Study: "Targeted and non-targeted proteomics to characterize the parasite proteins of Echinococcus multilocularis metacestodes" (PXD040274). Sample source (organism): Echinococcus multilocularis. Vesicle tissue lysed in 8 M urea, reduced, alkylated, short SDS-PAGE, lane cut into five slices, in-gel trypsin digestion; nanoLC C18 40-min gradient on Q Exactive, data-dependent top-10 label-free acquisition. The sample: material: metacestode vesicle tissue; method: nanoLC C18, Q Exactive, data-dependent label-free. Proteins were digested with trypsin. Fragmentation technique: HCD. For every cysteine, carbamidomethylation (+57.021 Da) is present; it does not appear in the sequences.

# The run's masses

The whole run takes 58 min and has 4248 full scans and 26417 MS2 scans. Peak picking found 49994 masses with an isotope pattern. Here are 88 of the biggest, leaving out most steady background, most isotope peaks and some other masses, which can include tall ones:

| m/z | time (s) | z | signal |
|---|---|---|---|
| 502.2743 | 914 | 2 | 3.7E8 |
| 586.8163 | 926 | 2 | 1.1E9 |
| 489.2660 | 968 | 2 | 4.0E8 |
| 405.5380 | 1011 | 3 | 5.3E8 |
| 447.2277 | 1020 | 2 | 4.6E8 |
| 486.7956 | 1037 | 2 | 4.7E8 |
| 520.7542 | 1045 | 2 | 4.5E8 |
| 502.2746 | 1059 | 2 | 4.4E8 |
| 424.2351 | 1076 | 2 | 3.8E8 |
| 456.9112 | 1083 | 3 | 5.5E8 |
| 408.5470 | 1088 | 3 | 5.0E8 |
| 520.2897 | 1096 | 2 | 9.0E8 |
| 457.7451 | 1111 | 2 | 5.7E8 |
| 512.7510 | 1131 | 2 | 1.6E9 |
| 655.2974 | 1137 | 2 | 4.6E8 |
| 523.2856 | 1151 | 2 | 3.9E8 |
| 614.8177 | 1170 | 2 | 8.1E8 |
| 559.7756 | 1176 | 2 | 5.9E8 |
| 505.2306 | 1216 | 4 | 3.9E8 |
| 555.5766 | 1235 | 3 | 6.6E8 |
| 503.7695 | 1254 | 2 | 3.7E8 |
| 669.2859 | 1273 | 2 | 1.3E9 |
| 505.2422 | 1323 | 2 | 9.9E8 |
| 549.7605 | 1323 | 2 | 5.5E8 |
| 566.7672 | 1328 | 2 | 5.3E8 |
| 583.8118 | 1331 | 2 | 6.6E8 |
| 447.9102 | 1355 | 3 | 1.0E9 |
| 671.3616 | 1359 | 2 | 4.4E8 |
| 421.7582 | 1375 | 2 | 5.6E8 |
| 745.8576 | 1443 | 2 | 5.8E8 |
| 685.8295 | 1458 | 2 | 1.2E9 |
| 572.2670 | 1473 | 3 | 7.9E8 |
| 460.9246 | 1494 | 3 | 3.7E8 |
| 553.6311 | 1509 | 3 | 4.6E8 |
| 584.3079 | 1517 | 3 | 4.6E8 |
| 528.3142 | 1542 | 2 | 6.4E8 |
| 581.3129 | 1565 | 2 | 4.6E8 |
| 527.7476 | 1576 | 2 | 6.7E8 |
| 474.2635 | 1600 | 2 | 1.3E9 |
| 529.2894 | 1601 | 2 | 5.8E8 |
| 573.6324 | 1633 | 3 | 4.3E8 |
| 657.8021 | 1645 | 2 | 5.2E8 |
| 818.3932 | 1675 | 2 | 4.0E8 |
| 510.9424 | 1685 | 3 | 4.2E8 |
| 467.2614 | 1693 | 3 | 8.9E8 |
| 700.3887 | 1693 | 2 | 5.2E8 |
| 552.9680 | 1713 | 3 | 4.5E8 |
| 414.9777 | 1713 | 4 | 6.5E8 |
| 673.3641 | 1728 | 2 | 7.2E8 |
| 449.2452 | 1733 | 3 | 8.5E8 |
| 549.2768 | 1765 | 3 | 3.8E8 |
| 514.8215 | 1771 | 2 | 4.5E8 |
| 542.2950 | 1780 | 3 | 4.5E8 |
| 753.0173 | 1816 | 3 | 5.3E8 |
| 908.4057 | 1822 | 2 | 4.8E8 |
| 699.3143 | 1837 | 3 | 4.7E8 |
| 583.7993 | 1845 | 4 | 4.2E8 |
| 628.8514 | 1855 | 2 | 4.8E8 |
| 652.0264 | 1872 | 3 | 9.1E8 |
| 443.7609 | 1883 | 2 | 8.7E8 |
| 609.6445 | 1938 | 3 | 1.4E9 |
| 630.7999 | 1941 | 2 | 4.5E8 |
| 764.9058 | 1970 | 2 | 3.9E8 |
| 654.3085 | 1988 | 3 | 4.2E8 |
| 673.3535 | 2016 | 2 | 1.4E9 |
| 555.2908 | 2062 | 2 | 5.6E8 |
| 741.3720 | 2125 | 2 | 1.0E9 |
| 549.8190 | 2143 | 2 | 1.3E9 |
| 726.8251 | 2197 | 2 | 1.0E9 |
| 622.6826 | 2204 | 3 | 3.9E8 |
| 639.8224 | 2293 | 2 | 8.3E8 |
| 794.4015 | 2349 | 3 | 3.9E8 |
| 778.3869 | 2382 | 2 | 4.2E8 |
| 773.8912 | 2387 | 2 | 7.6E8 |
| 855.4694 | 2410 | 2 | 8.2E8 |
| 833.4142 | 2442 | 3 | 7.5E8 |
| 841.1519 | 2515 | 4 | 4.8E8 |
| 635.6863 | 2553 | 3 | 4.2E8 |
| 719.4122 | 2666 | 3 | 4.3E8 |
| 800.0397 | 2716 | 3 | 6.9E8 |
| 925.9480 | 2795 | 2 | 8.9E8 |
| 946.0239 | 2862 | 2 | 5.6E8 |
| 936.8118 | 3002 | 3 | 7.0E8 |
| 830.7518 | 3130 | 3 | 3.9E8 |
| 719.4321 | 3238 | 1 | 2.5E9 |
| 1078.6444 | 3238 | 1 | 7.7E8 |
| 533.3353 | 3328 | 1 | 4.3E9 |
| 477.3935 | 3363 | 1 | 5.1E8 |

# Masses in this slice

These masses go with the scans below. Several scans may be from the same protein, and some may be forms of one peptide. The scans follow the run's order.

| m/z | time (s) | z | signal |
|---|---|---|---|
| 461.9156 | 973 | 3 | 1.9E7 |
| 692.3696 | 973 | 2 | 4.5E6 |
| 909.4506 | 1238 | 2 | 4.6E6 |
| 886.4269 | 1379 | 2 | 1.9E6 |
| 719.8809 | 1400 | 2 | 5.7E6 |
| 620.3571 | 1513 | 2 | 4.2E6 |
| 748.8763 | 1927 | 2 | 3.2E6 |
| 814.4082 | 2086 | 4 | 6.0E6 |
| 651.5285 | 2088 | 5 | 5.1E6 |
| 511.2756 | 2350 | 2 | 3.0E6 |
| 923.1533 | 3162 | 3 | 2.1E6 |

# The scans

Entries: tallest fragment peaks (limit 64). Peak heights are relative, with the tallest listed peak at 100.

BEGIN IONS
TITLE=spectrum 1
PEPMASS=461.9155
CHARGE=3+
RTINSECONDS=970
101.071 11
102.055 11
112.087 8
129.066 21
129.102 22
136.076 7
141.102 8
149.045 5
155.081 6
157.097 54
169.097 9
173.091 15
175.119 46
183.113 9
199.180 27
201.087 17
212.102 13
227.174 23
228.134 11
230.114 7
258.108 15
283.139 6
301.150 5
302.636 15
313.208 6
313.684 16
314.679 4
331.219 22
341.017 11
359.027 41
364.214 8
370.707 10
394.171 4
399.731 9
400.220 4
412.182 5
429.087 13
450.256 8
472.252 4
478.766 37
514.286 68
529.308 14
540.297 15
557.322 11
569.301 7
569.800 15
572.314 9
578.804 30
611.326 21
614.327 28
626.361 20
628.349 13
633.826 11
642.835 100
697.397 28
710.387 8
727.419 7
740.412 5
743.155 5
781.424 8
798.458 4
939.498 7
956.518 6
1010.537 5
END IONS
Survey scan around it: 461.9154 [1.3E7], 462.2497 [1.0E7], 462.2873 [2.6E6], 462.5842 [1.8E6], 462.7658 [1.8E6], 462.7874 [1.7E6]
Fragment assignments:
m/z 175.12: y1
m/z 331.22: y2
m/z 557.32: y4
m/z 628.35: y5
m/z 314.68: y5++
m/z 727.42: y6
m/z 364.21: y6++
m/z 798.46: y7
m/z 399.73: y7++
m/z 450.26: y8++
m/z 956.52: y9
m/z 478.77: y9++
m/z 514.29: y10++
m/z 578.80: y11++
m/z 614.33: y12++
m/z 642.84: y13++
m/z 157.10: b2
m/z 228.13: b3
m/z 313.21: y2-H2O
m/z 611.33: y5-NH3
m/z 710.39: y6-NH3
m/z 781.42: y7-NH3
m/z 939.50: y9-NH3
m/z 1010.54: y10-NH3
m/z 569.80: y11-H2O++
m/z 633.83: y13-H2O++
m/z 129.10: a2
m/z 101.07: int. GA-CO
m/z 129.07: int. GA
m/z 141.10: int. AP-CO
m/z 155.08: int. TA-H2O
m/z 169.10: int. AP
m/z 173.09: int. TA
m/z 201.09: int. AE
m/z 212.10: int. AGT-H2O
m/z 230.11: int. AGT
m/z 258.11: int. GAE
m/z 301.15: int. AGTA
m/z 102.06: imm(E)
m/z 112.09: imm(R-NH3)
Proposed peptide: VGAEAGTAVAPERR, 99%

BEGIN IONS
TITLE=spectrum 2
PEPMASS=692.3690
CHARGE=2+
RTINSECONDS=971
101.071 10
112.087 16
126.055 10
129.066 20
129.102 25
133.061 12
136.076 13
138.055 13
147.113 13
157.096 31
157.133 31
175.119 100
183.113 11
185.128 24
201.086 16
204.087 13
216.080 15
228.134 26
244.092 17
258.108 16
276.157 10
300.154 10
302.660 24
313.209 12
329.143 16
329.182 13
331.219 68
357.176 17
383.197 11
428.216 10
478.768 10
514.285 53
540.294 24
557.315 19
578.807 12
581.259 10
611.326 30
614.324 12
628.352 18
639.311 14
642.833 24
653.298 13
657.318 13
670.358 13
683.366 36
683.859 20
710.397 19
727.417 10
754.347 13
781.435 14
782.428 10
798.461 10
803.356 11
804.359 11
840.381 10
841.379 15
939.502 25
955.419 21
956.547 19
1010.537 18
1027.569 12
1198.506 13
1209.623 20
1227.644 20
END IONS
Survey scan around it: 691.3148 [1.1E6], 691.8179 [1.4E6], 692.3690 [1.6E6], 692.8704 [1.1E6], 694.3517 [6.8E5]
The same neutral mass as scan 1, in a different charge state and at about the same time. The peaks in common include that scan's y5, y6, y7, y9++, y10++, y11++, y12++ and y13++.
Fragment assignments:
m/z 175.12: y1
m/z 331.22: y2
m/z 557.32: y4
m/z 628.35: y5
m/z 727.42: y6
m/z 798.46: y7
m/z 478.77: y9++
m/z 1027.57: y10
m/z 514.29: y10++
m/z 578.81: y11++
m/z 1227.64: y12
m/z 614.32: y12++
m/z 642.83: y13++
m/z 157.10: b2
m/z 228.13: b3
m/z 357.18: b4
m/z 428.22: b5
m/z 657.32: b8
m/z 1209.62: b13
m/z 313.21: y2-H2O
m/z 540.29: y4-NH3
m/z 611.33: y5-NH3
m/z 710.40: y6-NH3
m/z 781.44: y7-NH3
m/z 939.50: y9-NH3
m/z 1010.54: y10-NH3
m/z 639.31: b8-H2O
m/z 129.10: a2
m/z 329.18: a4
m/z 683.37: parent-H2O++
m/z 683.86: parent-NH3++
m/z 101.07: int. GA-CO
m/z 129.07: int. GA
m/z 201.09: int. AE
m/z 258.11: int. GAE
m/z 329.14: int. GAEA
m/z 112.09: imm(R-NH3)
Proposed peptide: VGAEAGTAVAPERR, 99%

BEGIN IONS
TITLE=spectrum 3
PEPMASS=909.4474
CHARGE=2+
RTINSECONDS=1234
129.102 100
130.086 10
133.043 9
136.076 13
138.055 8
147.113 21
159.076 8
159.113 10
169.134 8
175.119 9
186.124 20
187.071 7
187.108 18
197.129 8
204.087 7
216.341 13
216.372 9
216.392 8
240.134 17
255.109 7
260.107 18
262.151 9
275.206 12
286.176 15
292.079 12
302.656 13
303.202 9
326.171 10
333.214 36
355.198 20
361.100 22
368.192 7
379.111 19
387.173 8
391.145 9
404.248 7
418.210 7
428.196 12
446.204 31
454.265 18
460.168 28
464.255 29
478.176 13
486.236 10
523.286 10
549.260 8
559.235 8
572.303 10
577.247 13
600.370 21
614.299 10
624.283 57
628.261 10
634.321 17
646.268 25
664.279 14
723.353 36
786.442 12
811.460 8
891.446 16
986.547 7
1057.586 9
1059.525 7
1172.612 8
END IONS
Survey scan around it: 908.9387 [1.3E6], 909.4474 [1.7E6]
Fragment assignments: no ion series assigned
Proposed peptide: no peptide assigned

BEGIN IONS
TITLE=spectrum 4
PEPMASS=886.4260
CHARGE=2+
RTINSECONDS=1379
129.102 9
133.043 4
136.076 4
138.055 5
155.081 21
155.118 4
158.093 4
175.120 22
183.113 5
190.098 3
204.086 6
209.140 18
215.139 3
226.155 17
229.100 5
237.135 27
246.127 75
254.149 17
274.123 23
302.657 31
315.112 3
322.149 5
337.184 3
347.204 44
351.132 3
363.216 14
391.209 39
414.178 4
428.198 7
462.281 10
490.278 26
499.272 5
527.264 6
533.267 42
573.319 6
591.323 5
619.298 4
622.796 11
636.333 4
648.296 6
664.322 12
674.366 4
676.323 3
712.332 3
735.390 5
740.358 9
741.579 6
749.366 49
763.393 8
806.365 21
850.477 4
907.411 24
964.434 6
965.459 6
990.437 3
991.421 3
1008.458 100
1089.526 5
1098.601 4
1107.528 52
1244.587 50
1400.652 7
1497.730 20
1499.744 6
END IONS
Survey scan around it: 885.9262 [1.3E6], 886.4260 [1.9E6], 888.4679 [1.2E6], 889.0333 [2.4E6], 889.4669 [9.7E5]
Fragment assignments:
m/z 175.12: y1
m/z 347.20: y3
m/z 533.27: y5
m/z 648.30: y6
m/z 806.37: y8
m/z 907.41: y9
m/z 1008.46: y10
m/z 1107.53: y11
m/z 1244.59: y12
m/z 622.80: y12++
m/z 1497.73: y15
m/z 749.37: y15++
m/z 274.12: b2
m/z 428.20: b4
m/z 527.26: b5
m/z 664.32: b6
m/z 763.39: b7
m/z 158.09: y1-NH3
m/z 1089.53: y11-H2O
m/z 740.36: y15-H2O++
m/z 133.04: a1
m/z 246.13: a2
m/z 499.27: a5
m/z 636.33: a6
m/z 155.08: int. PG
m/z 209.14: int. VH-CO
m/z 237.14: int. VH
m/z 254.15: int. PGV
m/z 391.21: int. PGVH
m/z 490.28: int. PGVHV
m/z 591.32: int. PGVHVT
Proposed peptide: CLPGVHVTTGTDADTAR selected as M+1, 99%

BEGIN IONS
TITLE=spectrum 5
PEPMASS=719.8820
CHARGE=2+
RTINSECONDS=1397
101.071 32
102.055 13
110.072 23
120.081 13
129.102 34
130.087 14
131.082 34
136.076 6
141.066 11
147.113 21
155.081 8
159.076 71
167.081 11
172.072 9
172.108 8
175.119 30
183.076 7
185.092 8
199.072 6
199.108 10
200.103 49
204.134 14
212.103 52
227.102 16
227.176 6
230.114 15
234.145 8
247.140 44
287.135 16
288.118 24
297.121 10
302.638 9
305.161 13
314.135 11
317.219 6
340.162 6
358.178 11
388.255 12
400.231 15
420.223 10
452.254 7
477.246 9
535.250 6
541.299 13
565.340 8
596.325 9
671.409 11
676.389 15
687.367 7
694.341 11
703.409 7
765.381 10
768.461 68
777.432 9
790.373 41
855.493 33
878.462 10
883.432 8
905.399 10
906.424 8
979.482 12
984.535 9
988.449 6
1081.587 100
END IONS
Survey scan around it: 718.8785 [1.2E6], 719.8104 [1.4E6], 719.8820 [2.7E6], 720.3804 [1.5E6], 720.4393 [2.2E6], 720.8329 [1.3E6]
Fragment assignments:
m/z 147.11: y1
m/z 204.13: y2
m/z 317.22: y3
m/z 388.26: y4
m/z 671.41: y7
m/z 768.46: y8
m/z 855.49: y9
m/z 984.54: y10
m/z 1081.59: y11
m/z 541.30: y11++
m/z 159.08: b2
m/z 230.11: b3
m/z 129.10: y1-H2O
m/z 130.09: y1-NH3
m/z 596.33: y12-H2O++
m/z 141.07: b2-H2O
m/z 212.10: b3-H2O
m/z 340.16: b4-H2O
m/z 131.08: a2
m/z 167.08: int. SP-H2O
m/z 172.11: int. AQ-CO
m/z 185.09: int. SP
m/z 199.11: int. PE-CO
m/z 200.10: int. AQ
m/z 227.10: int. PE
m/z 287.14: int. SAQ
m/z 314.14: int. PES
m/z 101.07: imm(Q)
m/z 102.06: imm(E)
Proposed peptide: ASAQPESPPSVALGK, 99%
Likely co-fragmented peptide: SAEVM(+15.99)DPSADWSK (2+), giving y2 234.15, b3 288.12, y3 420.22, y4 535.25, y7 790.37, y8 905.40

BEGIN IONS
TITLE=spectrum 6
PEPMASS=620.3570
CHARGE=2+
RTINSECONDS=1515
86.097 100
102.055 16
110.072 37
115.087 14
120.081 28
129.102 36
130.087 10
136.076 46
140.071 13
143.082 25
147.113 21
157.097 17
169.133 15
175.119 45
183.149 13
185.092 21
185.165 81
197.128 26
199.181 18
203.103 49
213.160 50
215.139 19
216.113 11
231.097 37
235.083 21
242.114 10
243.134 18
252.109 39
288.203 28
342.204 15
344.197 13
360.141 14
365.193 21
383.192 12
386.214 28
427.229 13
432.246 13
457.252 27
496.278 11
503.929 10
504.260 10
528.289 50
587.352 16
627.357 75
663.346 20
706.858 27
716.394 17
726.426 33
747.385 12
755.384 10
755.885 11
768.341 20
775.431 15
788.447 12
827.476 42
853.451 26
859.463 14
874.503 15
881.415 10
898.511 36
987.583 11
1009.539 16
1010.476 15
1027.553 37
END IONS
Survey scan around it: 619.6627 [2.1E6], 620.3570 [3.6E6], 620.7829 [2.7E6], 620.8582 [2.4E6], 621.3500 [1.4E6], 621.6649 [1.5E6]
Fragment assignments:
m/z 175.12: y1
m/z 386.21: y4
m/z 457.25: y5
m/z 528.29: y6
m/z 627.36: y7
m/z 726.43: y8
m/z 827.48: y9
m/z 898.51: y10
m/z 1027.55: y11
m/z 213.16: b2
m/z 342.20: b3
m/z 1009.54: y11-H2O
m/z 496.28: b5-H2O
m/z 185.17: a2
m/z 115.09: int. AA-CO
m/z 143.08: int. AA
m/z 215.14: int. LE-CO
m/z 243.13: int. LE
m/z 86.10: imm(L/I)
m/z 102.06: imm(E)
Proposed peptide: VLEATVVAAGPGR, 99%

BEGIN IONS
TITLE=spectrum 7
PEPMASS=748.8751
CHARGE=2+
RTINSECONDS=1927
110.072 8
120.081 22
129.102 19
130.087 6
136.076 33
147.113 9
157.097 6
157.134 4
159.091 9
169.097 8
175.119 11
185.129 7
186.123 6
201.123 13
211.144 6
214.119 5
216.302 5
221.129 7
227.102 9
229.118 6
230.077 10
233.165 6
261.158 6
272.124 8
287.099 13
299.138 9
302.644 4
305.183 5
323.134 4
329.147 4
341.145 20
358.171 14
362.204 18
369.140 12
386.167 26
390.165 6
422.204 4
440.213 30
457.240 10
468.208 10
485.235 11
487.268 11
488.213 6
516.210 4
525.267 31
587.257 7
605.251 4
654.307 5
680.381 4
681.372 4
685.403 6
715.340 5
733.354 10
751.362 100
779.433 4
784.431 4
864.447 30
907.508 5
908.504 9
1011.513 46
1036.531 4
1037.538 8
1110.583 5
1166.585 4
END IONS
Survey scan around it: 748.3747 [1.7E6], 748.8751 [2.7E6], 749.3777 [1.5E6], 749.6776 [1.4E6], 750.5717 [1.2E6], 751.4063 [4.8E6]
Fragment assignments:
m/z 147.11: y1
m/z 305.18: y3
m/z 362.20: y4
m/z 525.27: y5
m/z 654.31: y6
m/z 751.36: y7
m/z 864.45: y8
m/z 1011.51: y9
m/z 1110.58: y10
m/z 157.10: b2
m/z 272.12: b3
m/z 386.17: b4
m/z 485.24: b5
m/z 130.09: y1-NH3
m/z 733.35: y7-H2O
m/z 369.14: b4-NH3
m/z 468.21: b5-NH3
m/z 129.10: a2
m/z 358.17: a4
m/z 457.24: a5
m/z 186.12: int. NV-CO
m/z 211.14: int. LP
m/z 214.12: int. NV
m/z 227.10: int. PE
m/z 230.08: int. DN
m/z 233.17: int. FL-CO
m/z 261.16: int. FL
m/z 287.10: int. GDN
m/z 329.15: int. DNV
m/z 390.17: int. PEY
m/z 120.08: imm(F)
m/z 136.08: imm(Y)
Proposed peptide: VGDNVFLPEYGGTK selected as M+1, 99%

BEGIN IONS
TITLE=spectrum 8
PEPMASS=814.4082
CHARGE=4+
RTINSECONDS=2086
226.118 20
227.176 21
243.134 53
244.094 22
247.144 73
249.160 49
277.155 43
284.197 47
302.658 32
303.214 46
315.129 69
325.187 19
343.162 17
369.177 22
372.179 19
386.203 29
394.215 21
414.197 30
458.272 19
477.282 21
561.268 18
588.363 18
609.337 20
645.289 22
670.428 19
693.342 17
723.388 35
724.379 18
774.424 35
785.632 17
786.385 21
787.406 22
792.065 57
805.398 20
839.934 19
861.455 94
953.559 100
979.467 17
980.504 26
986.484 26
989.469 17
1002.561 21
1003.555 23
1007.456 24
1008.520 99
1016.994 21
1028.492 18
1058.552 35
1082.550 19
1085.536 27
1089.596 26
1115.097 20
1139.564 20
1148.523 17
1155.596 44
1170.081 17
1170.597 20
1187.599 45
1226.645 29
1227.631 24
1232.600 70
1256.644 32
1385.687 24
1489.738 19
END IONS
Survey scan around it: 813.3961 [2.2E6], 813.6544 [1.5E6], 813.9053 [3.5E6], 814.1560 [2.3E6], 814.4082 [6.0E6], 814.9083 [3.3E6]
Fragment assignments:
m/z 303.21: y2
m/z 1002.56: y9
m/z 1089.60: y10
m/z 1226.65: y11
m/z 839.93: y15++
m/z 1187.60: y21++
m/z 792.07: y21+++
m/z 315.13: b4
m/z 414.20: b5
m/z 561.27: b6
m/z 1016.99: y18-NH3++
m/z 386.20: a5
Proposed peptide: AGADVFVFAPNIQQDHVTDHSTGLEVAEKR selected as M+3, 80%

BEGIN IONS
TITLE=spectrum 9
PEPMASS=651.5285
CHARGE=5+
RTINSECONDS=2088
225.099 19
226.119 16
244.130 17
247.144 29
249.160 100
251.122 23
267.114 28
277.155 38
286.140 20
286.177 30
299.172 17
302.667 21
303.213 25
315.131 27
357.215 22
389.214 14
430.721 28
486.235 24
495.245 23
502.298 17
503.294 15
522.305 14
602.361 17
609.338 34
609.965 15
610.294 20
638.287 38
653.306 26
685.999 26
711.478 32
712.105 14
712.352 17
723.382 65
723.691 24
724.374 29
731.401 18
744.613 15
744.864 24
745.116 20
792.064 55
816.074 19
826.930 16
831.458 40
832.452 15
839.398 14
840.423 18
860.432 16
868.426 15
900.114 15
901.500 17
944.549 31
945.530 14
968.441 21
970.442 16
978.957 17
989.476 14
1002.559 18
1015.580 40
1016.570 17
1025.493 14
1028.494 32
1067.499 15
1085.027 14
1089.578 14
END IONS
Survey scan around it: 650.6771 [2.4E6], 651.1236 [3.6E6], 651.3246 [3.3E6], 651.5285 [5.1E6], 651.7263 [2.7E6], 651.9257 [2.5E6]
Fragment assignments:
m/z 303.21: y2
m/z 503.29: y4
m/z 602.36: y5
m/z 731.40: y6
m/z 901.50: y8
m/z 1002.56: y9
m/z 1089.58: y10
m/z 1025.49: y18++
m/z 792.06: y21+++
m/z 315.13: b4
m/z 860.43: b9-H2O
Proposed peptide: AGADVFVFAPNIQQDHVTDHSTGLEVAEKR selected as M+2, 85%

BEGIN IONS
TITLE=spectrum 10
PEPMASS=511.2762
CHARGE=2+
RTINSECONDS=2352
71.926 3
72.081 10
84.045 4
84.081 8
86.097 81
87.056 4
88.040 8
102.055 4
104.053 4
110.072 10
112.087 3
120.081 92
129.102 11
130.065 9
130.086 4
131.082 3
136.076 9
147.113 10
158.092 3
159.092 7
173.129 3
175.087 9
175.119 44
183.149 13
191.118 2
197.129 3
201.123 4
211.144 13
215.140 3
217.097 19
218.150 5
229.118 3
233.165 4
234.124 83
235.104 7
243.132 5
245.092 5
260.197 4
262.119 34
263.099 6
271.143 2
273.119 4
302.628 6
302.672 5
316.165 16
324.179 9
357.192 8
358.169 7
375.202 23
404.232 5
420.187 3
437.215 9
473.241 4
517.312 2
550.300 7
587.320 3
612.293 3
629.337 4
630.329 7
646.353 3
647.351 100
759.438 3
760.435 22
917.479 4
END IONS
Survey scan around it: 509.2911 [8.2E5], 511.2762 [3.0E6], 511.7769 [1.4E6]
Fragment assignments:
m/z 175.12: y1
m/z 437.22: y3
m/z 550.30: y4
m/z 647.35: y5
m/z 324.18: y5++
m/z 760.44: y6
m/z 262.12: b2
m/z 375.20: b3
m/z 158.09: y1-NH3
m/z 273.12: y2-NH3
m/z 420.19: y3-NH3
m/z 629.34: y5-H2O
m/z 630.33: y5-NH3
m/z 245.09: b2-NH3
m/z 357.19: b3-H2O
m/z 87.06: a1
m/z 234.12: a2
m/z 183.15: int. LP-CO
m/z 211.14: int. LP
m/z 473.24: int. PLFD
m/z 86.10: imm(L/I)
m/z 88.04: imm(D)
m/z 112.09: imm(R-NH3)
m/z 120.08: imm(F)
Proposed peptide: NFLPLFDR, 99%

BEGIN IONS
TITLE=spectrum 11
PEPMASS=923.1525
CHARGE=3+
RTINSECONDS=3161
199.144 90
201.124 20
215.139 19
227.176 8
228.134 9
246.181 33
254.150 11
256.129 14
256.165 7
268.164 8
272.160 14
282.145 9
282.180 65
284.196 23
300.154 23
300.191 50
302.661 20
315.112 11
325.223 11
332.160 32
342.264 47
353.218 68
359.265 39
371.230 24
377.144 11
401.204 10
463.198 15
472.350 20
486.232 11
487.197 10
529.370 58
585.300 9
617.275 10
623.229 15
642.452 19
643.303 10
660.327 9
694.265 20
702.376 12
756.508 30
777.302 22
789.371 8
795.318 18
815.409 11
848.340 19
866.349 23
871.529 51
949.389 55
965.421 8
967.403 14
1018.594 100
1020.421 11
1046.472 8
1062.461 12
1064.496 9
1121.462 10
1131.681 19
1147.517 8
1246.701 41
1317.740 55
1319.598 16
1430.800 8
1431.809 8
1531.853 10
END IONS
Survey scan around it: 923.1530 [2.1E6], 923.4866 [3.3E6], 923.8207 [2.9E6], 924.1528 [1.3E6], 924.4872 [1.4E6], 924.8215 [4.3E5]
Fragment assignments:
m/z 246.18: y2
m/z 359.27: y3
m/z 472.35: y4
m/z 529.37: y5
m/z 642.45: y6
m/z 756.51: y7
m/z 871.53: y8
m/z 1018.59: y9
m/z 1131.68: y10
m/z 1246.70: y11
m/z 1317.74: y12
m/z 1430.80: y13
m/z 1531.85: y14
m/z 199.14: b2
m/z 300.19: b3
m/z 371.23: b4
m/z 702.38: b7
m/z 1064.50: b10
m/z 282.18: b3-H2O
m/z 353.22: b4-H2O
m/z 815.41: b8-H2O
m/z 1046.47: b10-H2O
m/z 1147.52: b11-H2O
m/z 1319.60: b13-H2O
m/z 201.12: int. VT
m/z 215.14: int. TI
m/z 227.18: int. LL
m/z 228.13: int. NI
m/z 254.15: int. VTA-H2O
m/z 272.16: int. VTA
m/z 284.20: int. IGL
m/z 300.15: int. IAD
m/z 332.16: int. PAY
m/z 377.14: int. FDN
m/z 401.20: int. TIAD
m/z 463.20: int. PAYM
m/z 623.23: int. PAYMC
m/z 694.27: int. PAYMCA
m/z 1431.81: y13 isotope
Proposed peptide: VVTAPAYMCATATIADIFDNIGLLVK, 99%

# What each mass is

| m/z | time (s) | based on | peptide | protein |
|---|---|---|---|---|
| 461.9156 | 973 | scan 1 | VGAEAGTAVAPERR | Oxysterol-binding protein (A0A068YCB1) |
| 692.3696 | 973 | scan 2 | VGAEAGTAVAPERR | Oxysterol-binding protein (A0A068YCB1) |
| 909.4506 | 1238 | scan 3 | no label | - |
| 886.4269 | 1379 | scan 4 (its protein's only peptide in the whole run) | CLPGVHVTTGTDADTAR selected as M+1 | ES1 protein mitochondrial (A0A068YBX1) (rests on one peptide) |
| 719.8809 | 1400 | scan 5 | ASAQPESPPSVALGK | Oxysterol-binding protein (A0A068YCB1) |
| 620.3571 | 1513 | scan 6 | VLEATVVAAGPGR | 10 kDa heat shock protein, mitochondrial (A0A068XVC8) |
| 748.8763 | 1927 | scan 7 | VGDNVFLPEYGGTK selected as M+1 | 10 kDa heat shock protein, mitochondrial (A0A068XVC8) |
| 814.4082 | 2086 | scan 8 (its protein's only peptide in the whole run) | AGADVFVFAPNIQQDHVTDHSTGLEVAEKR selected as M+3 (uncertain) | ES1 protein mitochondrial (A0A068YBX1), if the peptide is right (rests on one peptide) |
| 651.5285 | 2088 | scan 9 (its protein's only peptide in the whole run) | AGADVFVFAPNIQQDHVTDHSTGLEVAEKR selected as M+2 | ES1 protein mitochondrial (A0A068YBX1) (rests on one peptide) |
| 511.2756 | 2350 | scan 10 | NFLPLFDR | 10 kDa heat shock protein, mitochondrial (A0A068XVC8) |
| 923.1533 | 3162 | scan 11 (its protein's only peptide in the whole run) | VVTAPAYMCATATIADIFDNIGLLVK | ES1 protein mitochondrial (A0A068YBX1) (rests on one peptide) |

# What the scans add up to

- Scans 1, 2 and 5: 2 peptides of Oxysterol-binding protein (EmuJ_000850900, A0A068YCB1). These scans cover residues 315-343 of its 776 residues.
- Scans 4, 9 and 11: 3 peptides of ES1 protein mitochondrial (EmuJ_000999800, A0A068YBX1). These scans cover residues 61-90, 173-189 and 214-239 of its 246 residues. Scan 8 may belong here too.
- Scans 6, 7 and 10: 3 peptides of 10 kDa heat shock protein, mitochondrial (EmuJ_000320800, A0A068XVC8). These scans cover residues 32-39, 65-77 and 91-104 of its 126 residues.